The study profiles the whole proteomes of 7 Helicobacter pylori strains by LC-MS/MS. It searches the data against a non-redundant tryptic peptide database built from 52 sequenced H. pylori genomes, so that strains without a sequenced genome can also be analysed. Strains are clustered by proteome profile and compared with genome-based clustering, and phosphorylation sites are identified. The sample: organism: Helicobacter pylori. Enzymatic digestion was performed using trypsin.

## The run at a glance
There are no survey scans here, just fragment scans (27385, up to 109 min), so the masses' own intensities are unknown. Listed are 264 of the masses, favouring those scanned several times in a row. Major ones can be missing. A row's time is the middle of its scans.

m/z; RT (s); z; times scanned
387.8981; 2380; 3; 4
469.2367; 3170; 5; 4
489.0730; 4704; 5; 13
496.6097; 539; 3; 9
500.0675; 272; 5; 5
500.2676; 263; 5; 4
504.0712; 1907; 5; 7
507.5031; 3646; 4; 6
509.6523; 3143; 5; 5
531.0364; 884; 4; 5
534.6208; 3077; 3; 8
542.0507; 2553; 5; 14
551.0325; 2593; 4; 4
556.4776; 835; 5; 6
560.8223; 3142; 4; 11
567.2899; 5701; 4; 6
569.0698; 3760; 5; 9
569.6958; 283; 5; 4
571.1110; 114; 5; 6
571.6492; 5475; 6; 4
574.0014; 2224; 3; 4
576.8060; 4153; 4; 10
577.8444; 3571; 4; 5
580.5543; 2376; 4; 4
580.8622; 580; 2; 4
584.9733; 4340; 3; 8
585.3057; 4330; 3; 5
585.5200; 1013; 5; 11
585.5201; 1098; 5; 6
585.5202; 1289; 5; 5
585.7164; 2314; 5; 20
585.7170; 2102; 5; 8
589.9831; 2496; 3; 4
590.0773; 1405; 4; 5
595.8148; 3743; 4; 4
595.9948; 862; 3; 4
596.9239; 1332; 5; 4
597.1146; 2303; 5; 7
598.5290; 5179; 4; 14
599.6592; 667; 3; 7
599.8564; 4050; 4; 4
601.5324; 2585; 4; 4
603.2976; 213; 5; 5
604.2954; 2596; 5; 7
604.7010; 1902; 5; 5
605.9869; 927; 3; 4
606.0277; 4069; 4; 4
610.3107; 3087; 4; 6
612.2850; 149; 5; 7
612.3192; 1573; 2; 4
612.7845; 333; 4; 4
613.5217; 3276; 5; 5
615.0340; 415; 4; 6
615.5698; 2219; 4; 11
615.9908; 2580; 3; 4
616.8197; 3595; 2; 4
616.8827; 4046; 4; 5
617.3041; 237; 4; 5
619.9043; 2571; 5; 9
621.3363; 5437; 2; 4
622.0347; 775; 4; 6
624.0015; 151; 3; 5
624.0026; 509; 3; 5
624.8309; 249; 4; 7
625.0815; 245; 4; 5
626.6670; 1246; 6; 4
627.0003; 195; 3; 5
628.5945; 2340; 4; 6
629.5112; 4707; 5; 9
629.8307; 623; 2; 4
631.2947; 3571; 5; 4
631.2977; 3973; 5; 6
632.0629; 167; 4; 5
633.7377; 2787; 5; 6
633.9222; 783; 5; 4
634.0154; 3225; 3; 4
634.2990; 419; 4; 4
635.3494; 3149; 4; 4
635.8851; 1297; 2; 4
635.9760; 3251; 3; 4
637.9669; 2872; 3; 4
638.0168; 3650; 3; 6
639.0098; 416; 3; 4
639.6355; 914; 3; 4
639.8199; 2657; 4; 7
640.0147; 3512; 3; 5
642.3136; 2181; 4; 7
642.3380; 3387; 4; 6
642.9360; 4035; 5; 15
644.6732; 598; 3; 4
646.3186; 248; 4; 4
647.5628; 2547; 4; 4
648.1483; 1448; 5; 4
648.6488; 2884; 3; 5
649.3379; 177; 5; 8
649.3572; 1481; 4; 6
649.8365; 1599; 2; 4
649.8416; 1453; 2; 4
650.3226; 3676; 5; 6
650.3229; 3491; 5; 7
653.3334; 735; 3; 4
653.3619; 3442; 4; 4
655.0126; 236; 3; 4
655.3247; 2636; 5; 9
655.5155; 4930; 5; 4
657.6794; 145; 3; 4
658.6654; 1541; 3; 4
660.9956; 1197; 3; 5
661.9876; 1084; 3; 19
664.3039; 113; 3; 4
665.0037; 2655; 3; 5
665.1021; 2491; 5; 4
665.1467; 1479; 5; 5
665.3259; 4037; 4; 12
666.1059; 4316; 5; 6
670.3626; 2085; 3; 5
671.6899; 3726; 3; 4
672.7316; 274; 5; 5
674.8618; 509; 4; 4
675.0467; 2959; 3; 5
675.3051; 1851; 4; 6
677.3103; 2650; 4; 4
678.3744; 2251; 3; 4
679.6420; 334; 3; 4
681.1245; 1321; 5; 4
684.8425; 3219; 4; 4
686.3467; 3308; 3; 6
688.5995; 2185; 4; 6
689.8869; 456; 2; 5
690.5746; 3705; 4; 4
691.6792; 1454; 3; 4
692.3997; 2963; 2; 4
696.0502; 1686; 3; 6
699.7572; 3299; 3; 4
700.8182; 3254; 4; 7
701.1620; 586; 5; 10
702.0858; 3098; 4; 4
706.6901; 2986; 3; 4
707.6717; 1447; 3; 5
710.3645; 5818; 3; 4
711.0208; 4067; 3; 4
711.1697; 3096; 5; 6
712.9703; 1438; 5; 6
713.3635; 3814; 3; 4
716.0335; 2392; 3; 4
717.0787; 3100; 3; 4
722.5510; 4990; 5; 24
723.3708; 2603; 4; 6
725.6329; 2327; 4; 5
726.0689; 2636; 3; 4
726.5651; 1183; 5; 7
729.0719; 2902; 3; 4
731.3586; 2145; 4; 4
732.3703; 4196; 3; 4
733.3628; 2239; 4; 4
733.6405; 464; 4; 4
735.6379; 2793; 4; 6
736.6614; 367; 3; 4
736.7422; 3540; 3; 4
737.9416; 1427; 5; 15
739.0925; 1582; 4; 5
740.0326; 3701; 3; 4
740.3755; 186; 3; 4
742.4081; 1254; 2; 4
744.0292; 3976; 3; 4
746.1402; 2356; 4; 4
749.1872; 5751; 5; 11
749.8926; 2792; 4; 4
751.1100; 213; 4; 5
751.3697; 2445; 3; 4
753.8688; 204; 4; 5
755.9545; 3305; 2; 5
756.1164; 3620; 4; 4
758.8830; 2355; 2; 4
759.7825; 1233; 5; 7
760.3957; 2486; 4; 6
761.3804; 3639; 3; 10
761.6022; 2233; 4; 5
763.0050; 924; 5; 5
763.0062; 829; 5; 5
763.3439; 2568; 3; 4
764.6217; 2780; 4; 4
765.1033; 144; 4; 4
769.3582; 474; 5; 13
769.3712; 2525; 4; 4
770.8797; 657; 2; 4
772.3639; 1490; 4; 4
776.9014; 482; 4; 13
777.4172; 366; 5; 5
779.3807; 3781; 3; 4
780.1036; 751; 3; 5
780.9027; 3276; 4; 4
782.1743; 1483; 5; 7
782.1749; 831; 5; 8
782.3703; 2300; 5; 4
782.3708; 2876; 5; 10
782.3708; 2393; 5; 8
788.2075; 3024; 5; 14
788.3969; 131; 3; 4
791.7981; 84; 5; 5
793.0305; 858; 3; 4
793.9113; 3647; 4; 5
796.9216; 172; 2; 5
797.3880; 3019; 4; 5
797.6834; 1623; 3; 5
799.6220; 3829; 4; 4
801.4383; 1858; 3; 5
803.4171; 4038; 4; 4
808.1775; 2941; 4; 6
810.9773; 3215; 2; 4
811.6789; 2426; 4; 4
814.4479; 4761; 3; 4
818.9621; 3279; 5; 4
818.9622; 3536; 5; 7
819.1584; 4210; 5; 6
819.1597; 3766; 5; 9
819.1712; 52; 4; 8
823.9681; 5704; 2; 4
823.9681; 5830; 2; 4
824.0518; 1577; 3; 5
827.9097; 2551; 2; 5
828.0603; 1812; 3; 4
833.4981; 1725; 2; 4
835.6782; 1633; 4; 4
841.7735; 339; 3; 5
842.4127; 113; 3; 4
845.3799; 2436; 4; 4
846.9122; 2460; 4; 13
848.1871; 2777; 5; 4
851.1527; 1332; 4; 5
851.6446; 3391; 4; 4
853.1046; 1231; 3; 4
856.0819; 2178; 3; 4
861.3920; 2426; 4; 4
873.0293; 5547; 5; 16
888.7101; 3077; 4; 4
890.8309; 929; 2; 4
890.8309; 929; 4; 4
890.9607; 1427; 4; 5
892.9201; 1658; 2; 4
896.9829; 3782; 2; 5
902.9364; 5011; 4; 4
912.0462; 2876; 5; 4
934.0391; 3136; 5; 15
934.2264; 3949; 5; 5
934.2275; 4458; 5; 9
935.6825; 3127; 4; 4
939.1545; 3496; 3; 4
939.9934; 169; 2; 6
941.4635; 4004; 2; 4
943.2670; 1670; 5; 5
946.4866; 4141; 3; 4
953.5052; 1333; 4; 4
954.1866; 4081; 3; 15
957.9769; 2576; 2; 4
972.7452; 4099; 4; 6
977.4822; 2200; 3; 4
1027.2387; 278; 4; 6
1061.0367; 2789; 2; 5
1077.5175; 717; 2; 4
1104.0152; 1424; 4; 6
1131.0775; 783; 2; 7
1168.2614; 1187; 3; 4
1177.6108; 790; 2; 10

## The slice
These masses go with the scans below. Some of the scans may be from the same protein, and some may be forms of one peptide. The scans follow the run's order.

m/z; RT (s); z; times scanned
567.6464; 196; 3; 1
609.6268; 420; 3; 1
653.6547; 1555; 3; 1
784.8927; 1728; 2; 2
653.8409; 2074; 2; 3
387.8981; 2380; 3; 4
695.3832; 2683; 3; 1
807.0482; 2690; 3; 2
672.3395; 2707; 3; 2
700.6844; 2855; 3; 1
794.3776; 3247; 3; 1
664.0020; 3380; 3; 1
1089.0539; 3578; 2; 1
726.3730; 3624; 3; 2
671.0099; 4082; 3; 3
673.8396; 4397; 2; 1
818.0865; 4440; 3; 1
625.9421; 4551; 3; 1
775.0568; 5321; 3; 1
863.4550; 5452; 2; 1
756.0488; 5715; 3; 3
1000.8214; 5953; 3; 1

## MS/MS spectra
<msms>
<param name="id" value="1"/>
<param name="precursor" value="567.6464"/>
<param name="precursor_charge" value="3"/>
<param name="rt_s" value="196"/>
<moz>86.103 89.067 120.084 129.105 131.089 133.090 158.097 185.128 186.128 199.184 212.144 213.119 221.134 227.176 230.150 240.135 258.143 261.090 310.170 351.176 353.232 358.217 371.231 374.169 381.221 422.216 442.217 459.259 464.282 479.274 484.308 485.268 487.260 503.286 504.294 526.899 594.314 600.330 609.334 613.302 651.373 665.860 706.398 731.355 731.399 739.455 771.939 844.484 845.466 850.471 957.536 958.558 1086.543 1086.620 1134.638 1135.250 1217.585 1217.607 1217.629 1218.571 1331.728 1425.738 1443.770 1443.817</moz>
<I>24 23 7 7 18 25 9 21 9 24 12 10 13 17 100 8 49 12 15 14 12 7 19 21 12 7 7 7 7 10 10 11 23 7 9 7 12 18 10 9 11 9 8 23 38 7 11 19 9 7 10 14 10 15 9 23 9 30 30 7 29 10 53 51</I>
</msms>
Proposed sequence: [+57.0215]-TVIIMELIHNVAYK
Assignment confidence: high, 85%
Not ruled out: something unlisted [very low, 15%]
Protein: ATP synthase subunit beta (atpD, P55988)
Fragment annotation: 230.150 a2, 1443.817 y12, 258.143 b2, 1217.629 y10, 374.169 IME internal, 371.231 b3, 844.484 y7, 310.170 y2, 351.176 HNV internal, 594.314 y5, 771.939 y13 2+, 957.536 y8, 479.274 y8 2+, 484.308 b4, 665.860 y11 2+, 240.135 b2-H2O, 422.216 HNVA internal

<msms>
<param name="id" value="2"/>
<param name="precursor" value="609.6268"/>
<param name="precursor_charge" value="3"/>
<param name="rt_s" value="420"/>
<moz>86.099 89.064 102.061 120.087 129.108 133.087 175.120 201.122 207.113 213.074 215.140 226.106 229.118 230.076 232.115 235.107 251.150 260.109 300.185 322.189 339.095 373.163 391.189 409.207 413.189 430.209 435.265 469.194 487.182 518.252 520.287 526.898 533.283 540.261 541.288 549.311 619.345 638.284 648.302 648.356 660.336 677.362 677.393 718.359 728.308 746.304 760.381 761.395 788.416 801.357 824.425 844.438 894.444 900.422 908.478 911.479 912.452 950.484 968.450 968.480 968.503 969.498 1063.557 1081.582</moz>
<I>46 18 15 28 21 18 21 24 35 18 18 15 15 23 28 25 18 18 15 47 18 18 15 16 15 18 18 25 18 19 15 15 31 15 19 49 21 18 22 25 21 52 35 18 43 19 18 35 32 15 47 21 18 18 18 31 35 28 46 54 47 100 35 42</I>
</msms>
Proposed sequence: DNGSIC[+57.0215]VIGSFQNIFR
Assignment confidence: very high, 99%
Protein: Methyltransferase (DB721_07075, A0A7Z6SQT4)
Fragment annotation: 677.362 y5, 549.311 y4, 322.189 y2, 824.425 y6, 968.503 y8, 86.099 Imm-L/I, 728.308 b7-H2O, 1081.582 y9, 1063.557 y9-H2O, 911.479 y7, 950.484 y8-H2O, 469.194 b5-H2O, 230.076 b2, 175.120 y1, 660.336 y5-NH3, 541.288 y9 2+, 746.304 b7, 430.209 C[+57.0215]VIG internal, 435.265 y3, 894.444 y7-NH3

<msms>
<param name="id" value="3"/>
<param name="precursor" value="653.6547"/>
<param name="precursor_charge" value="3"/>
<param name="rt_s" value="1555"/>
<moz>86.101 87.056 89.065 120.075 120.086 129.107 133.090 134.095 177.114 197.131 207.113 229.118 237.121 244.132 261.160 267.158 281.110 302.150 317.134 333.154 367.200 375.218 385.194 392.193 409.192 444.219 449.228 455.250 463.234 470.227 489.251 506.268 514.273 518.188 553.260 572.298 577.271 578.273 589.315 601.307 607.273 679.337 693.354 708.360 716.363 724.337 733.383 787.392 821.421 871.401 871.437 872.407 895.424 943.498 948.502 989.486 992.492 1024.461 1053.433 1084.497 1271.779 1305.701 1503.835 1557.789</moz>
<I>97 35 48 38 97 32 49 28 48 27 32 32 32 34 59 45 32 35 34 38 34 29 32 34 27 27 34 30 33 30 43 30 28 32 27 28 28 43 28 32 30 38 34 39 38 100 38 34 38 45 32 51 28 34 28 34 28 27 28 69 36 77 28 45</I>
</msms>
Proposed sequence: QLTYLNAANVFFNAMNK
Assignment confidence: very high, 99%
Protein: Adhesin (alpA, A0PAQ8)
Fragment annotation: 724.337 y6, 1084.497 y9, 261.160 y2, 871.401 y7, 578.273 y10 2+, 733.383 b6, 333.154 FNA internal, 716.363 b6-NH3, 87.056 Imm-N, 244.132 y2-NH3, 787.392 b7-NH3, 989.486 b9, 392.193 y3, 463.234 y4, 506.268 b4, 577.271 y5

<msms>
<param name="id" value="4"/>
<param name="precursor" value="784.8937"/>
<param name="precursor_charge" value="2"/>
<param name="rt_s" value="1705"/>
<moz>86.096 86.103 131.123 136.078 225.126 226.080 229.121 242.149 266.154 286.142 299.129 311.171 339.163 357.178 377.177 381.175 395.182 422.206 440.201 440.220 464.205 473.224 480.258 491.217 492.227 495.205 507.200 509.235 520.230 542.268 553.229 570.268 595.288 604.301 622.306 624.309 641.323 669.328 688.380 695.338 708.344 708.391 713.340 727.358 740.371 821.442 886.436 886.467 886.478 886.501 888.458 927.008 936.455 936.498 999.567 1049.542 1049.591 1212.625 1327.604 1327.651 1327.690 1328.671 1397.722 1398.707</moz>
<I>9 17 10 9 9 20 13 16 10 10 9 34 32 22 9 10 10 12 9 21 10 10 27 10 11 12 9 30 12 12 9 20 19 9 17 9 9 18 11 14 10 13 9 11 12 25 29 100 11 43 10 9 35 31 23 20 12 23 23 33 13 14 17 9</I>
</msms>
Proposed sequence: LQDYIDLLDSFAR
Assignment confidence: very high, 99%
Protein: Flagellar hook-associated protein 1 (BB406_07590, A0AAE5NZC0)
Fragment annotation: 1327.651 y11, 339.163 b3-H2O, 480.258 y4, 821.442 y7, 1212.625 y10, 357.178 b3, 1049.542 y9, 595.288 y5, 242.149 b2, 136.078 Imm-Y, 225.126 b2-NH3, 86.096 Imm-L/I

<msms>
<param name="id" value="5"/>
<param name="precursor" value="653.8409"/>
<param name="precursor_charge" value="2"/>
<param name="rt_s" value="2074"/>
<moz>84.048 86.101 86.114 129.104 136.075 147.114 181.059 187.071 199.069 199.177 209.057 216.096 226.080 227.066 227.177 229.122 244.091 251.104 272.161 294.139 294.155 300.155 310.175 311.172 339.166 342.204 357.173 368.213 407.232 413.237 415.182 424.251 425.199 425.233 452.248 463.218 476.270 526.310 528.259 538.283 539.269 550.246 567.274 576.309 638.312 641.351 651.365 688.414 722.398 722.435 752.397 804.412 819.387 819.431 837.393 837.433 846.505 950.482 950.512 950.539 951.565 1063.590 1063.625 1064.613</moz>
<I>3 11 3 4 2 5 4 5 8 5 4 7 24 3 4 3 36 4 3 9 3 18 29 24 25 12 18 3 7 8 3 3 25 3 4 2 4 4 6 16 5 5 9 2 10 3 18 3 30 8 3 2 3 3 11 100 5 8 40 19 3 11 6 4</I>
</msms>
Proposed sequence: ENLLDALLDYK
Assignment confidence: very high, 99%
Protein: 3-deoxy-D-manno-octulosonic acid transferase (HK440_05395, A0AAE7AT45)
Fragment annotation: 837.433 y7, 950.512 y8, 244.091 b2, 722.398 y6, 310.175 y2, 425.199 y3, 339.166 b3-H2O, 226.080 b2-H2O, 300.155 LDA internal, 357.173 b3, 651.365 y5, 538.283 y4, 1063.590 y9, 638.312 b6-H2O, 567.274 b5-H2O, 413.237 LLDA internal, 216.096 a2, 147.114 y1, 187.071 DA internal, 452.248 b4-H2O, 819.431 y7-H2O, 227.066 b2-NH3, 136.075 Imm-Y

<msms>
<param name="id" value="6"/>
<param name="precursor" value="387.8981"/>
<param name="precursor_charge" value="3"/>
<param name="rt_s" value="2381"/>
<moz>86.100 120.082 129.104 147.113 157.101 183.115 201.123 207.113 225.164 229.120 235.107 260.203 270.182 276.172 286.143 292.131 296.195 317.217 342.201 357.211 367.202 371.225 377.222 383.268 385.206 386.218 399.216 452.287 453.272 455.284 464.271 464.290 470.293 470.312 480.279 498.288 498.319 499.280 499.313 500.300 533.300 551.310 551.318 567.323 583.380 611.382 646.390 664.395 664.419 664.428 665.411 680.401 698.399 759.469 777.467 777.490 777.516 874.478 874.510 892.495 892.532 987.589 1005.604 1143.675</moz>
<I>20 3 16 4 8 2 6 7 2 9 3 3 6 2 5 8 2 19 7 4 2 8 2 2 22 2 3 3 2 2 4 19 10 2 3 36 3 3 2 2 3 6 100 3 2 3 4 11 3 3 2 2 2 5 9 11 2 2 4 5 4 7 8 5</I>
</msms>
Proposed sequence: GVLDLLSFGLK
Assignment confidence: very high, 99%
Protein: Polyisoprenoid-binding protein (CV728_05855, A0A518YG59)
Fragment annotation: 551.318 y5, 498.288 b5, 385.206 b4, 464.290 y4, 317.217 y3, 129.104 a2, 664.395 y6, 777.490 y7, 292.131 SFG internal, 1005.604 y9, 207.113 SF-CO internal, 987.589 y9-H2O, 342.201 LDL internal, 270.182 b3, 201.123 LS internal, 759.469 y7-H2O, 646.390 y6-H2O, 147.113 y1, 357.211 a4, 874.510 y8-H2O, 480.279 b5-H2O, 611.382 b6, 533.300 y5-H2O, 235.107 SF internal, 120.082 Imm-F, 367.202 b4-H2O, 680.401 b7-H2O, 455.284 LDLL internal, 583.380 a6, 698.399 b7

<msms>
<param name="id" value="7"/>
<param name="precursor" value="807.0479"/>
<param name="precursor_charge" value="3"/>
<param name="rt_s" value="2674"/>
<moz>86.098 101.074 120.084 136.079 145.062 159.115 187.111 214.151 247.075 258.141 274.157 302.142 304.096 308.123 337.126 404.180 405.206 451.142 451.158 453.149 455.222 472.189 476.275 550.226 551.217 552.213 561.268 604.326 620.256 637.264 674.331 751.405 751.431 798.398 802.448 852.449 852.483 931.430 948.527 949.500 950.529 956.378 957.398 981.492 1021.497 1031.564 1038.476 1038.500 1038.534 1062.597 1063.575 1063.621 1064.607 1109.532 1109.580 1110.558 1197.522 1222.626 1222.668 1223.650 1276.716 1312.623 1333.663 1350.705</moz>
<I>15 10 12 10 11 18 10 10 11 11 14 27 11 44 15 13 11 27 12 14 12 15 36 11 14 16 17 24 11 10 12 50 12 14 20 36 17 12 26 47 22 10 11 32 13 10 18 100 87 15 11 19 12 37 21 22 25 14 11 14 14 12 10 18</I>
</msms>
Proposed sequence: SVDMGFFS[+27.9949]GIQLAGETFQSTLR
Assignment confidence: high, 85%
Not ruled out: something unlisted [very low, 15%]
Protein: Adhesin (alpA, A0PAQ8)
Fragment annotation: 1038.534 y9, 751.405 y6, 476.275 y4, 852.449 y7, 981.492 y8, 1197.522 b11, 1109.580 y10, 159.115 a2, 1350.705 y12, 86.098 Imm-L/I, 472.189 b5-H2O, 1222.626 y11, 1021.497 y9-NH3, 304.096 DMG internal, 637.264 b6, 1333.663 y12-NH3, 187.111 b2, 956.378 b9

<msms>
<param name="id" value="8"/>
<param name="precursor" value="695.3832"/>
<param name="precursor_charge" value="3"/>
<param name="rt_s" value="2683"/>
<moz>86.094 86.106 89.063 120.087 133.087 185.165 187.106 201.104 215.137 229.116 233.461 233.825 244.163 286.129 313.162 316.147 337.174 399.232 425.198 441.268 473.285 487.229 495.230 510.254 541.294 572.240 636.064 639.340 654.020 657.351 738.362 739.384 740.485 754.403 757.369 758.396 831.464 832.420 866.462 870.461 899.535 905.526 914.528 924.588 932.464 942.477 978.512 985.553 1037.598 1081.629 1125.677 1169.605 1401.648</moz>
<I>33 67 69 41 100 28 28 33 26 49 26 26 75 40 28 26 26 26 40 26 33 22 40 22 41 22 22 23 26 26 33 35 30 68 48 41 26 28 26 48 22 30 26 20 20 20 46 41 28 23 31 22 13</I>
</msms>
Proposed sequence: no confident match

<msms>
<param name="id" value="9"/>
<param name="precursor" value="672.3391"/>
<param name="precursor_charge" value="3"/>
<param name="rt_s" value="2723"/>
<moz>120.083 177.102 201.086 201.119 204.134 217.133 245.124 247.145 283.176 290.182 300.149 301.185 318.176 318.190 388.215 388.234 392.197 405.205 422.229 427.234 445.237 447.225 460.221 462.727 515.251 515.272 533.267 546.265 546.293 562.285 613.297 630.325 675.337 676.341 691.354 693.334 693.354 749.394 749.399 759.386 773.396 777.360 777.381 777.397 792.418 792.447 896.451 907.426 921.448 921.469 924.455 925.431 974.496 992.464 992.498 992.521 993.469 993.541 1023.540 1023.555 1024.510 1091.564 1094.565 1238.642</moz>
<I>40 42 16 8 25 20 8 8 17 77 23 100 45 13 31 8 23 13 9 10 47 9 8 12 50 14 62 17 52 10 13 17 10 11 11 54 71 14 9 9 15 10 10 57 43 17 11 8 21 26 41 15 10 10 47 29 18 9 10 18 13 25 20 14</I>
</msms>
Proposed sequence: [+57.0215]-FLSQPFFVAEVFTGSPGK
Assignment confidence: moderate, 70%
Not ruled out: something unlisted [very low, 30%]
Protein: ATP synthase subunit beta (atpD, P55988), if the peptide is right
Fragment annotation: 301.185 y3, 290.182 a2, 693.354 y7, 533.267 b4, 777.397 b6, 546.293 y6, 992.498 y10, 445.237 y5, 318.176 b2, 792.418 y8, 177.102 a1, 924.455 b7, 120.083 Imm-F, 388.215 y4, 921.469 y9, 1091.564 y11, 204.134 y2, 392.197 PFF internal, 1094.565 b9, 630.325 b5, 283.176 y3-H2O, 201.086 AE internal, 1238.642 y12, 749.394 a6, 613.297 b5-NH3, 676.341 y7-NH3, 675.337 y7-H2O, 1023.540 b8, 974.496 y10-H2O, 427.234 y5-H2O, 759.386 b6-H2O, 447.225 FVAE internal, 247.145 FV internal, 907.426 b7-NH3

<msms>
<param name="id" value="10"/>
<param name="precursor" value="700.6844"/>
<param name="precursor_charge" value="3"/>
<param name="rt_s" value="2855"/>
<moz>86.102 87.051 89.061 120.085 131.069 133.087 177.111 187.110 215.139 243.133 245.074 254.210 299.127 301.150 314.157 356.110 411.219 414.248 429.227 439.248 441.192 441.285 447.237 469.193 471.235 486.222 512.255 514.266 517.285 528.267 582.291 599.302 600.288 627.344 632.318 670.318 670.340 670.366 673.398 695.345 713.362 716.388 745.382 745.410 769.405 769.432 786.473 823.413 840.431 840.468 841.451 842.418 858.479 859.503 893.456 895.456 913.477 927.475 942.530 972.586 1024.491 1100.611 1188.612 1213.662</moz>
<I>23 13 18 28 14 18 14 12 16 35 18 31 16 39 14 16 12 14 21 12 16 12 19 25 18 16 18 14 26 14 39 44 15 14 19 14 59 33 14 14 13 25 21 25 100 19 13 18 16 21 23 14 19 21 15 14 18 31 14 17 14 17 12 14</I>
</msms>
Proposed sequence: unassigned

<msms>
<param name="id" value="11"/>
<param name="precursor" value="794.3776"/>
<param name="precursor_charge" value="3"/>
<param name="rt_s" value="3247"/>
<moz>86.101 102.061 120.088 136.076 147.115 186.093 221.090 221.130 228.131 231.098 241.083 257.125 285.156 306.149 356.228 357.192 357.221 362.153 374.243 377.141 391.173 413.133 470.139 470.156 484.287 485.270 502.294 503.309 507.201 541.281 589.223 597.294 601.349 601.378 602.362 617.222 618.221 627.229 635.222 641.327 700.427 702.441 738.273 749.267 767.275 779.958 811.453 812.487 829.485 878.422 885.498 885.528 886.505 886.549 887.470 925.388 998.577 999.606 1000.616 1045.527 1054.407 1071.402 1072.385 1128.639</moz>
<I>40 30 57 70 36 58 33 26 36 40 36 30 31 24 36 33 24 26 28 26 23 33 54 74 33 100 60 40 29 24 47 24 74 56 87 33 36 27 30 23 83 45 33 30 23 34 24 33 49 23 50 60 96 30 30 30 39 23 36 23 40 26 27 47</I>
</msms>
Proposed sequence: no confident match

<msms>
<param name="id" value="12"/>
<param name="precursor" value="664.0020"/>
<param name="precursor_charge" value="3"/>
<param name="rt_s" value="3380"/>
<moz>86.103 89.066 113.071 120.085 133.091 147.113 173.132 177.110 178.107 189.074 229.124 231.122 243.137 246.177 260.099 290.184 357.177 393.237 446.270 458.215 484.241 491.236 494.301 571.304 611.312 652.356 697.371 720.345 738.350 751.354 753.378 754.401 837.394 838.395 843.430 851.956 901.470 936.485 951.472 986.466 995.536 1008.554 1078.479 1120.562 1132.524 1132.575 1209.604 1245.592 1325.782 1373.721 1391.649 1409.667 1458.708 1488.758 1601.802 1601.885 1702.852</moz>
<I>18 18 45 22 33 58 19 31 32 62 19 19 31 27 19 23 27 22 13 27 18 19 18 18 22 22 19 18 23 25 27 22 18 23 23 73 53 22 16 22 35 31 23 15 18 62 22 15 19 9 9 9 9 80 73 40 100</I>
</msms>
Proposed sequence: GMVTLDQIHEIMQTFVK
Assignment confidence: very high, 99%
Protein: 3-dehydroquinate dehydratase (aroQ, Q48255)
Fragment annotation: 1702.852 y14, 1488.758 y12, 851.956 y14 2+, 1132.575 y9, 147.113 y1, 901.470 y15 2+, 995.536 y8, 246.177 y2, 357.177 LDQ internal, 843.430 y14-NH3 2+, 494.301 y4, 1373.721 y11

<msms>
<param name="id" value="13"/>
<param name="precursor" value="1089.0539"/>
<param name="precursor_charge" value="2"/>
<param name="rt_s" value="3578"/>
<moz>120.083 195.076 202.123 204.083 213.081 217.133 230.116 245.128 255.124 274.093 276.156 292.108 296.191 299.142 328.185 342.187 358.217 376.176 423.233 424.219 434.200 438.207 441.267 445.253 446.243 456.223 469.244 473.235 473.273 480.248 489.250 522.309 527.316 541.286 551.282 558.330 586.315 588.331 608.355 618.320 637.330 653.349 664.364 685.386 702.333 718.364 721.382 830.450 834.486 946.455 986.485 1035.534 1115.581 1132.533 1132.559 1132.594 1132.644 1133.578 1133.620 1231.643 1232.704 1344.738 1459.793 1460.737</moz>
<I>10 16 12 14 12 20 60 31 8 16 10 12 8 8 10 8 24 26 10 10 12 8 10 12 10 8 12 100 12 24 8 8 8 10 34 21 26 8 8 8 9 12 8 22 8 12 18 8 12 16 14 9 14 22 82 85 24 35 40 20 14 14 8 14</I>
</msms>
Proposed sequence: TQMPFLDLVPSNLGLAGFEK
Assignment confidence: very high, 99%
Protein: ParA family protein (F7218_06270, A0A1Q2PBS4)
Fragment annotation: 1132.594 y11, 230.116 b2, 551.282 y5, 480.248 y4, 721.382 y7, 946.455 b8, 1115.581 y11-NH3, 1344.738 y13, 718.364 b6, 834.486 y8, 120.083 Imm-F, 276.156 y2, 328.185 DLV internal, 1035.534 y10, 664.364 y6, 1459.793 y14, 489.250 MPFL internal

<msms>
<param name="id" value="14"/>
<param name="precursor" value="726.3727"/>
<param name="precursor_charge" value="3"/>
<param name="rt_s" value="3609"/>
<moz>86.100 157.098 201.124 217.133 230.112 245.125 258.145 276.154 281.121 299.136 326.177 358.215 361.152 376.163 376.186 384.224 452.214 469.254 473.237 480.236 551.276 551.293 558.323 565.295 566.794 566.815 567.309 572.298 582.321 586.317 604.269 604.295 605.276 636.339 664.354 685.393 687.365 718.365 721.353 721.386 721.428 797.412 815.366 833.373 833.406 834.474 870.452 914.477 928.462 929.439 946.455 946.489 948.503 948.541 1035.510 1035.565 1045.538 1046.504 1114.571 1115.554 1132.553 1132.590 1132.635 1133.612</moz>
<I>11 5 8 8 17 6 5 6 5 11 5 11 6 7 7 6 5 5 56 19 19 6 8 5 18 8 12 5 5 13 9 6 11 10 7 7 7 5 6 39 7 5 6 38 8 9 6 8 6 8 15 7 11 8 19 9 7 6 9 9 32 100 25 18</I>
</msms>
Same neutral mass as scan 13, in a different charge state. The peaks in common include scan 13's b8, y2, y4, y5, y6, y7, y8 and y11.
Proposed sequence: TQMPFLDLVPSNLGLAGFEK
Assignment confidence: very high, 99%
Protein: ParA family protein (F7218_06270, A0A1Q2PBS4)
Fragment annotation: 1132.590 y11, 473.237 PFLD internal, 721.386 y7, 833.373 b7, 480.236 y4, 551.276 y5, 566.794 y11 2+, 230.112 b2, 946.455 b8, 586.317 PFLDL internal, 299.136 PSN internal, 605.276 b5, 948.503 y9, 1115.554 y11-NH3, 1035.565 y10, 834.474 y8, 1114.571 y11-H2O, 929.439 b8-NH3, 217.133 PF-CO internal, 664.354 y6, 376.186 FLD internal, 1045.538 b9, 685.393 PFLDLV internal, 815.366 b7-H2O, 245.125 PF internal, 928.462 b8-H2O, 276.154 y2, 361.152 b3, 281.121 PSN-H2O internal, 582.321 PSNLGL internal, 258.145 y2-H2O, 718.365 b6

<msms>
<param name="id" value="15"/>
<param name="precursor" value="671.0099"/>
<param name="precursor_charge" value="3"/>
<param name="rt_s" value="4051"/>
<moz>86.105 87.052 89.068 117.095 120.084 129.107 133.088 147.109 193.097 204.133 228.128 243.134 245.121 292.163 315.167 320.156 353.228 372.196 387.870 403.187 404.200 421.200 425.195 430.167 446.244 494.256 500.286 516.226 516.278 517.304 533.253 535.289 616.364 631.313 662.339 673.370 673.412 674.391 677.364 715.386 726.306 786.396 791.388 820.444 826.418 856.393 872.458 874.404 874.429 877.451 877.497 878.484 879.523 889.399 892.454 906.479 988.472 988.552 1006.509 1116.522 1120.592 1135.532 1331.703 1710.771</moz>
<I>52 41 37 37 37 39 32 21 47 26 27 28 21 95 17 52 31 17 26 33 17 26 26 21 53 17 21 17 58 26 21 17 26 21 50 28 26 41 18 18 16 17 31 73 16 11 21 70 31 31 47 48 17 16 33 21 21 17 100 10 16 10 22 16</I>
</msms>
Proposed sequence: [+57.0215]-YVTLQETLEGFGGILEGK
Assignment confidence: low, 40%
Not ruled out: something unlisted [low, 60%]
Protein: ATP synthase subunit beta (atpD, P55988), if the peptide is right
Fragment annotation: 1006.509 y10, 292.163 a2, 820.444 y8, 516.278 b4-H2O, 320.156 b2, 662.339 b5, 193.097 a1, 403.187 b3-H2O, 892.454 b7, 791.388 b6, 874.429 b7-H2O, 673.370 y7, 204.133 y2, 421.200 b3, 616.364 y6, 1331.703 y13-H2O, 147.109 y1, 988.472 b8-NH3, 315.167 y3-H2O

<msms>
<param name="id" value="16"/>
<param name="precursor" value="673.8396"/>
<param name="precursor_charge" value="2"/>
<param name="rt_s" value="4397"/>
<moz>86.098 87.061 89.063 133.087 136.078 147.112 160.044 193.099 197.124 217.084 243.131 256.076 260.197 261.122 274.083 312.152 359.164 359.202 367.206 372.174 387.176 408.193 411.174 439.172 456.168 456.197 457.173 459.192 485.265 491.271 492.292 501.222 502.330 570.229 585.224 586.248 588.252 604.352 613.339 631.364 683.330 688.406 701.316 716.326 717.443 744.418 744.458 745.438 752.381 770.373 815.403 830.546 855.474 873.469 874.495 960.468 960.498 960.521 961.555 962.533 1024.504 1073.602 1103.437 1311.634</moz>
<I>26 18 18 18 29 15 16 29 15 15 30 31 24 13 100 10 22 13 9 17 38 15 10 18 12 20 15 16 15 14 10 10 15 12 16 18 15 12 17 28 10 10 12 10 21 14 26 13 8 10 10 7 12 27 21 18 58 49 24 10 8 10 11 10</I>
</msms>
Proposed sequence: [+27.9949]-MNLSEIEELIK
Assignment confidence: high, 90%
Protein: Biotin carboxyl carrier protein of acetyl-CoA carboxylase (AA973_04810, A0A1A9H927)
Fragment annotation: 274.083 b2, 960.521 y8, 387.176 b3, 256.076 b2-H2O, 631.364 y5, 744.458 y6, 86.098 Imm-L/I, 260.197 y2, 456.197 b4-H2O, 372.174 EIE internal, 160.044 b1, 585.224 b5-H2O, 457.173 b4-NH3, 147.112 y1, 502.330 y4, 855.474 y7-H2O, 501.222 EIEE internal, 716.326 b6, 1073.602 y9

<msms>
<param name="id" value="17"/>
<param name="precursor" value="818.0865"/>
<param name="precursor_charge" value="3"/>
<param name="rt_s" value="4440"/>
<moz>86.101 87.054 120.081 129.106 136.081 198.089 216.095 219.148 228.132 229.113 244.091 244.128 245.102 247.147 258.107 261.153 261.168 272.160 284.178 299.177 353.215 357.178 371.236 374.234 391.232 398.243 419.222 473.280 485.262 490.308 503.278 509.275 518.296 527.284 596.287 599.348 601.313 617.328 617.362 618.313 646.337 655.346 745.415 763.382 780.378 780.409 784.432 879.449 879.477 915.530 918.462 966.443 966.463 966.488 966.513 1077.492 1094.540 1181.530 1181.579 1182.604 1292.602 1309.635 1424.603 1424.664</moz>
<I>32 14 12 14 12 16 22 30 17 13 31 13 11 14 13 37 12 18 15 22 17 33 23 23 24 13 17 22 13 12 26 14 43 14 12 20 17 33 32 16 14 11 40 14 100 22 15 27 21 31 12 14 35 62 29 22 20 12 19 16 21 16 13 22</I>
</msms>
Proposed sequence: VFTGLVQGIIDQSQSVYNELNK
Assignment confidence: very high, 99%
Protein: a variant or close relative of Adhesin (alpA, A0PAQ8)
Fragment annotation: 780.378 y6, 966.488 y8, 518.296 b5, 745.415 b7, 261.153 y2, 357.178 IDQ internal, 617.328 y5, 617.362 b6, 915.530 b9, 244.091 DQ internal, 219.148 a2, 879.449 y7, 503.278 y4, 374.234 y3, 216.095 QS internal, 1424.664 y12, 1292.602 y11-NH3, 1094.540 y9, 599.348 b6-H2O, 1181.579 y10, 272.160 TGL internal, 228.132 VQ internal, 1309.635 y11, 784.432 b8-H2O, 87.054 Imm-N, 247.147 b2, 244.128 y2-NH3, 918.462 y16 2+, 120.081 Imm-F

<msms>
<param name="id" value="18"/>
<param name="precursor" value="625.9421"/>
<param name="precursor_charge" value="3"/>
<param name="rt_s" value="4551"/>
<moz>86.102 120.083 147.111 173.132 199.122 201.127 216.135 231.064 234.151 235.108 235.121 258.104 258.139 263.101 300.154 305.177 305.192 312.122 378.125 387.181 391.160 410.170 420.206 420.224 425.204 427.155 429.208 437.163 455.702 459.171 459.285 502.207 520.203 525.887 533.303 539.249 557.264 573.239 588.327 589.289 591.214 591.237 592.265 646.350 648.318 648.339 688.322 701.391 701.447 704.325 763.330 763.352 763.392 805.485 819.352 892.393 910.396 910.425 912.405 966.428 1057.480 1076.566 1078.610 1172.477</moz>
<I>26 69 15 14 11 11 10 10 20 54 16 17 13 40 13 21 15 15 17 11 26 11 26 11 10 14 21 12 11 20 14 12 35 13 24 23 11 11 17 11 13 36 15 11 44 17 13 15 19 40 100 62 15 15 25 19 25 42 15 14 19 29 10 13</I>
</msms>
Proposed sequence: not identified

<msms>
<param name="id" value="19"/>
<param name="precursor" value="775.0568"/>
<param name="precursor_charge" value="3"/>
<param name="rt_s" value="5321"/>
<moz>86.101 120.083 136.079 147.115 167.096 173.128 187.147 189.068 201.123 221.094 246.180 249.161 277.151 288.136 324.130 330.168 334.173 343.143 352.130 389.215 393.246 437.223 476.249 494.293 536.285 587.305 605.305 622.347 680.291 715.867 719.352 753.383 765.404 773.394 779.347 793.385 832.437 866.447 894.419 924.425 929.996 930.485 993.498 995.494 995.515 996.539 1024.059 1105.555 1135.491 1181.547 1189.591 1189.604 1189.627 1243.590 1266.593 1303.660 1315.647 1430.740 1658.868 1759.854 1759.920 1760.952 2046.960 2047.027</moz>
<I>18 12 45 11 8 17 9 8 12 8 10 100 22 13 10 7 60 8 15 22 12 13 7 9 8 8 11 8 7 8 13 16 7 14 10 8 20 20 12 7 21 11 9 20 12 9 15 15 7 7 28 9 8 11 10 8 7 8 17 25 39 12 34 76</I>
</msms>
Against scan 12, the neutral mass is about 333.16 Da heavier. Recurring here: that scan's y1, y2, y4 and y8.
Proposed sequence: LYGMVTLDQIH[+57.0215]EIMQTFVK
Assignment confidence: moderate, 70%
Not ruled out: something unlisted [very low, 30%]
Protein: 3-dehydroquinate dehydratase (aroQ, Q48255), if the peptide is right
Fragment annotation: 249.161 a2, 2047.027 y17, 334.173 b3, 136.079 Imm-Y, 1759.920 y14, 277.151 b2, 929.996 y15 2+, 173.128 VT-CO internal, 1658.868 y13, 753.383 y6, 352.130 YGM internal, 1105.555 y18 2+, 773.394 y12 2+, 288.136 GMV internal, 120.083 Imm-F, 201.123 VT internal, 393.246 y3, 995.515 y8, 147.115 y1, 246.180 y2, 324.130 H[+57.0215]E internal, 494.293 y4, 1189.604 y9, 622.347 y5, 715.867 y11 2+, 1430.740 y11, 189.068 GM internal, 330.168 TLD internal, 476.249 QTFV internal

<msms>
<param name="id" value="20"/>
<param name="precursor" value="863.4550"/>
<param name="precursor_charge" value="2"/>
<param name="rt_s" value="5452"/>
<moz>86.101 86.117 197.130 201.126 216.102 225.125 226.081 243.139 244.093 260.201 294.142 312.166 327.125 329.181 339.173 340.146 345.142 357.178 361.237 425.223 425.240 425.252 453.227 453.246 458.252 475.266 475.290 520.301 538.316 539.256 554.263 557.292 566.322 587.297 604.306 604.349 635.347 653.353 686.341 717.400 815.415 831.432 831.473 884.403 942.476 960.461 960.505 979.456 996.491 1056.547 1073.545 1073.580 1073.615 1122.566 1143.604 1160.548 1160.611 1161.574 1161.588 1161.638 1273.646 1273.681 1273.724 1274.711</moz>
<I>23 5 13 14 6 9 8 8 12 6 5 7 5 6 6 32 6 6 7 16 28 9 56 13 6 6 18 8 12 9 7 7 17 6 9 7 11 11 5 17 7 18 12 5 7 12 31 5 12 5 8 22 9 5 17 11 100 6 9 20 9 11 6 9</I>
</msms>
Proposed sequence: [-17.0265]-QLDLISLENLENTLK
Assignment confidence: very high, 99%
Protein: Restriction endonuclease (BB451_05190, A0AB73RWL7)
Fragment annotation: 1160.611 y10, 453.227 b4, 340.146 b3, 960.505 y8, 425.240 a4, 1073.580 y9, 475.290 y4, 717.400 y6, 566.322 b5, 1143.604 y10-NH3, 201.126 IS internal, 197.130 a2, 831.473 y7, 244.093 EN internal, 653.353 b6, 635.347 b6-H2O, 1273.681 y11, 225.125 b2, 226.081 EN-H2O internal, 942.476 y8-H2O, 587.297 y5-NH3, 260.201 y2, 357.178 LEN internal, 329.181 NTL internal, 345.142 ENT internal, 458.252 y4-NH3, 1056.547 y9-NH3

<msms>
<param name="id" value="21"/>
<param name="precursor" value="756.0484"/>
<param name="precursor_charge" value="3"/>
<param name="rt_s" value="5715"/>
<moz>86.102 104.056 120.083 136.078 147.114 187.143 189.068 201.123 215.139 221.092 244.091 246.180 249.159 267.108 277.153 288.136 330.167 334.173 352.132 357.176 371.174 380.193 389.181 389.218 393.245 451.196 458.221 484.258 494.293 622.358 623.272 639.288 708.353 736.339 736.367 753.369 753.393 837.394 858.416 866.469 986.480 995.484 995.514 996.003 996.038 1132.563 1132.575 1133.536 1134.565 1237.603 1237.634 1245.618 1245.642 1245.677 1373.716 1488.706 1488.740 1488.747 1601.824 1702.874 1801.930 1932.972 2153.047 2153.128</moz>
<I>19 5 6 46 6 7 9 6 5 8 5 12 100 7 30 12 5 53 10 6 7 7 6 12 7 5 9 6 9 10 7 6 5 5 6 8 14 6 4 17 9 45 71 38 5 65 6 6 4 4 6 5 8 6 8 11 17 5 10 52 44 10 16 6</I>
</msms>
Compared with scan 12, this peptide measures about 276.14 Da heavier. Recurring here: that scan's y1, y2, y4, y8, y9, y11, y12 and y14.
Proposed sequence: LYGMVTLDQIHEIMQTFVK
Assignment confidence: very high, 99%
Protein: 3-dehydroquinate dehydratase (aroQ, Q48255)
Fragment annotation: 249.159 a2, 995.514 y8, 334.173 b3, 1702.874 y14, 136.078 Imm-Y, 1801.930 y15, 277.153 b2, 866.469 y7, 2153.047 y18, 753.393 y6, 288.136 GMV internal, 246.180 y2, 1601.824 y13, 352.132 YGM internal, 622.358 y5, 1932.972 y16, 494.293 y4, 189.068 GM internal, 986.480 y17-H2O 2+, 458.221 TLDQ internal, 221.092 YG internal, 1373.716 y11, 380.193 IHE internal, 393.245 y3, 267.108 HE internal, 187.143 TL-CO internal, 736.367 y6-NH3, 389.181 GMVT internal, 357.176 LDQ internal, 147.114 y1, 1132.575 y9, 120.083 Imm-F, 201.123 VT internal, 1245.677 y10, 215.139 TL internal, 244.091 DQ internal, 1488.747 y12, 451.196 YGMV internal, 1134.565 b10

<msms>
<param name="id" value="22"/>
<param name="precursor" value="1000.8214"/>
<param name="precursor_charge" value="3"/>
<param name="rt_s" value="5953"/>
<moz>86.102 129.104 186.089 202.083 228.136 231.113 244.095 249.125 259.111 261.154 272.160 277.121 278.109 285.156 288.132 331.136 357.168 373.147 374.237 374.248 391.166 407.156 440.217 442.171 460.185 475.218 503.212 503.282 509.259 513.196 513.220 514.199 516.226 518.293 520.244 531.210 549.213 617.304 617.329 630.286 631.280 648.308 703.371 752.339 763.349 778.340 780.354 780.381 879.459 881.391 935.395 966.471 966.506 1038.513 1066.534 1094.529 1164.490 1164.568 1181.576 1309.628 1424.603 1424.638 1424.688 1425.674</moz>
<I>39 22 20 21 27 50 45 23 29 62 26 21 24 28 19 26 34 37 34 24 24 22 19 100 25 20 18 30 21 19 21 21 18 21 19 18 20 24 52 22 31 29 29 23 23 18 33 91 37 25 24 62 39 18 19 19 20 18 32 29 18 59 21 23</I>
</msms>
Compared with scan 17, this peptide measures about 548.20 Da heavier. Shared peaks include scan 17's y5, y6, y7, y8, y9, y10, y11 and y12.
Proposed sequence: EFNSAVFTGLVQGIIDQSQSVYNELNK
Assignment confidence: very high, 99%
Protein: a variant or close relative of Adhesin (alpA, A0PAQ8)
Fragment annotation: 780.381 y6, 261.154 y2, 617.329 y5, 244.095 DQ internal, 966.506 y8, 879.459 y7, 373.147 b3-H2O, 374.237 y3, 1181.576 y10, 631.280 b6-NH3, 503.282 y4, 259.111 b2-H2O, 1309.628 y11, 648.308 b6, 285.156 VQG internal, 228.136 VQ internal, 272.160 TGL internal, 460.185 b4-H2O, 391.166 b3, 249.125 a2, 763.349 y6-NH3, 630.286 b6-H2O, 407.156 YNE internal, 129.104 y1-H2O, 1424.688 y12, 277.121 b2, 202.083 NS internal, 186.089 QG internal, 520.244 YNEL internal, 1066.534 b10, 1094.529 y9, 1164.568 y10-NH3, 778.340 b7-NH3, 531.210 b5-H2O

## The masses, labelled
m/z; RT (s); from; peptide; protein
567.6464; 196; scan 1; [+57.0215]-TVIIMELIHNVAYK; atpD
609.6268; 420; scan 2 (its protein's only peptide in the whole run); DNGSIC[+57.0215]VIGSFQNIFR; Methyltransferase (A0A7Z6SQT4) (rests on one peptide)
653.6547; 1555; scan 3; QLTYLNAANVFFNAMNK; alpA
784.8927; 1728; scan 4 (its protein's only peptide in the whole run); LQDYIDLLDSFAR; Flagellar hook-associated protein 1 (A0AAE5NZC0) (rests on one peptide)
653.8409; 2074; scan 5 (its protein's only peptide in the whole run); ENLLDALLDYK; 3-deoxy-D-manno-octulosonic acid transferase (A0AAE7AT45) (rests on one peptide)
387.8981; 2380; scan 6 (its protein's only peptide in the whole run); GVLDLLSFGLK; Polyisoprenoid-binding protein (A0A518YG59) (rests on one peptide)
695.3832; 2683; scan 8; not assigned; -
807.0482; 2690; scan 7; SVDMGFFS[+27.9949]GIQLAGETFQSTLR; alpA
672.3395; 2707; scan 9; [+57.0215]-FLSQPFFVAEVFTGSPGK (uncertain); atpD, if the peptide is right
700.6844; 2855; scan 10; not assigned; -
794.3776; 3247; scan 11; not assigned; -
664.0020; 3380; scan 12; GMVTLDQIHEIMQTFVK; aroQ
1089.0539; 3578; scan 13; TQMPFLDLVPSNLGLAGFEK; ParA family protein (A0A1Q2PBS4)
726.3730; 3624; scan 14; TQMPFLDLVPSNLGLAGFEK; ParA family protein (A0A1Q2PBS4)
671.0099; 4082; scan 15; [+57.0215]-YVTLQETLEGFGGILEGK (only a guess); atpD, if the peptide is right
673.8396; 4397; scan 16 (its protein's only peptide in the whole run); [+27.9949]-MNLSEIEELIK; Biotin carboxyl carrier protein of acetyl-CoA carboxylase (A0A1A9H927) (rests on one peptide)
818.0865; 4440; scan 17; VFTGLVQGIIDQSQSVYNELNK; a variant or close relative of alpA
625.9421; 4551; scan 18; not assigned; -
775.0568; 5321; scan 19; LYGMVTLDQIH[+57.0215]EIMQTFVK (uncertain); aroQ, if the peptide is right
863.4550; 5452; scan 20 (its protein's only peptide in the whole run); [-17.0265]-QLDLISLENLENTLK; Restriction endonuclease (A0AB73RWL7) (rests on one peptide)
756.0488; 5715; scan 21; LYGMVTLDQIHEIMQTFVK; aroQ
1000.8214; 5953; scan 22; EFNSAVFTGLVQGIIDQSQSVYNELNK; a variant or close relative of alpA

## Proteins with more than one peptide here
- Scans 3, 7, 17 and 22: 4 peptides of Adhesin (alpA, A0PAQ8) or of its close relatives.
- Scans 12 and 21: 2 peptides of 3-dehydroquinate dehydratase (aroQ, Q48255). These scans cover residues 21-39 of its 167 residues. Scan 19 may belong here too.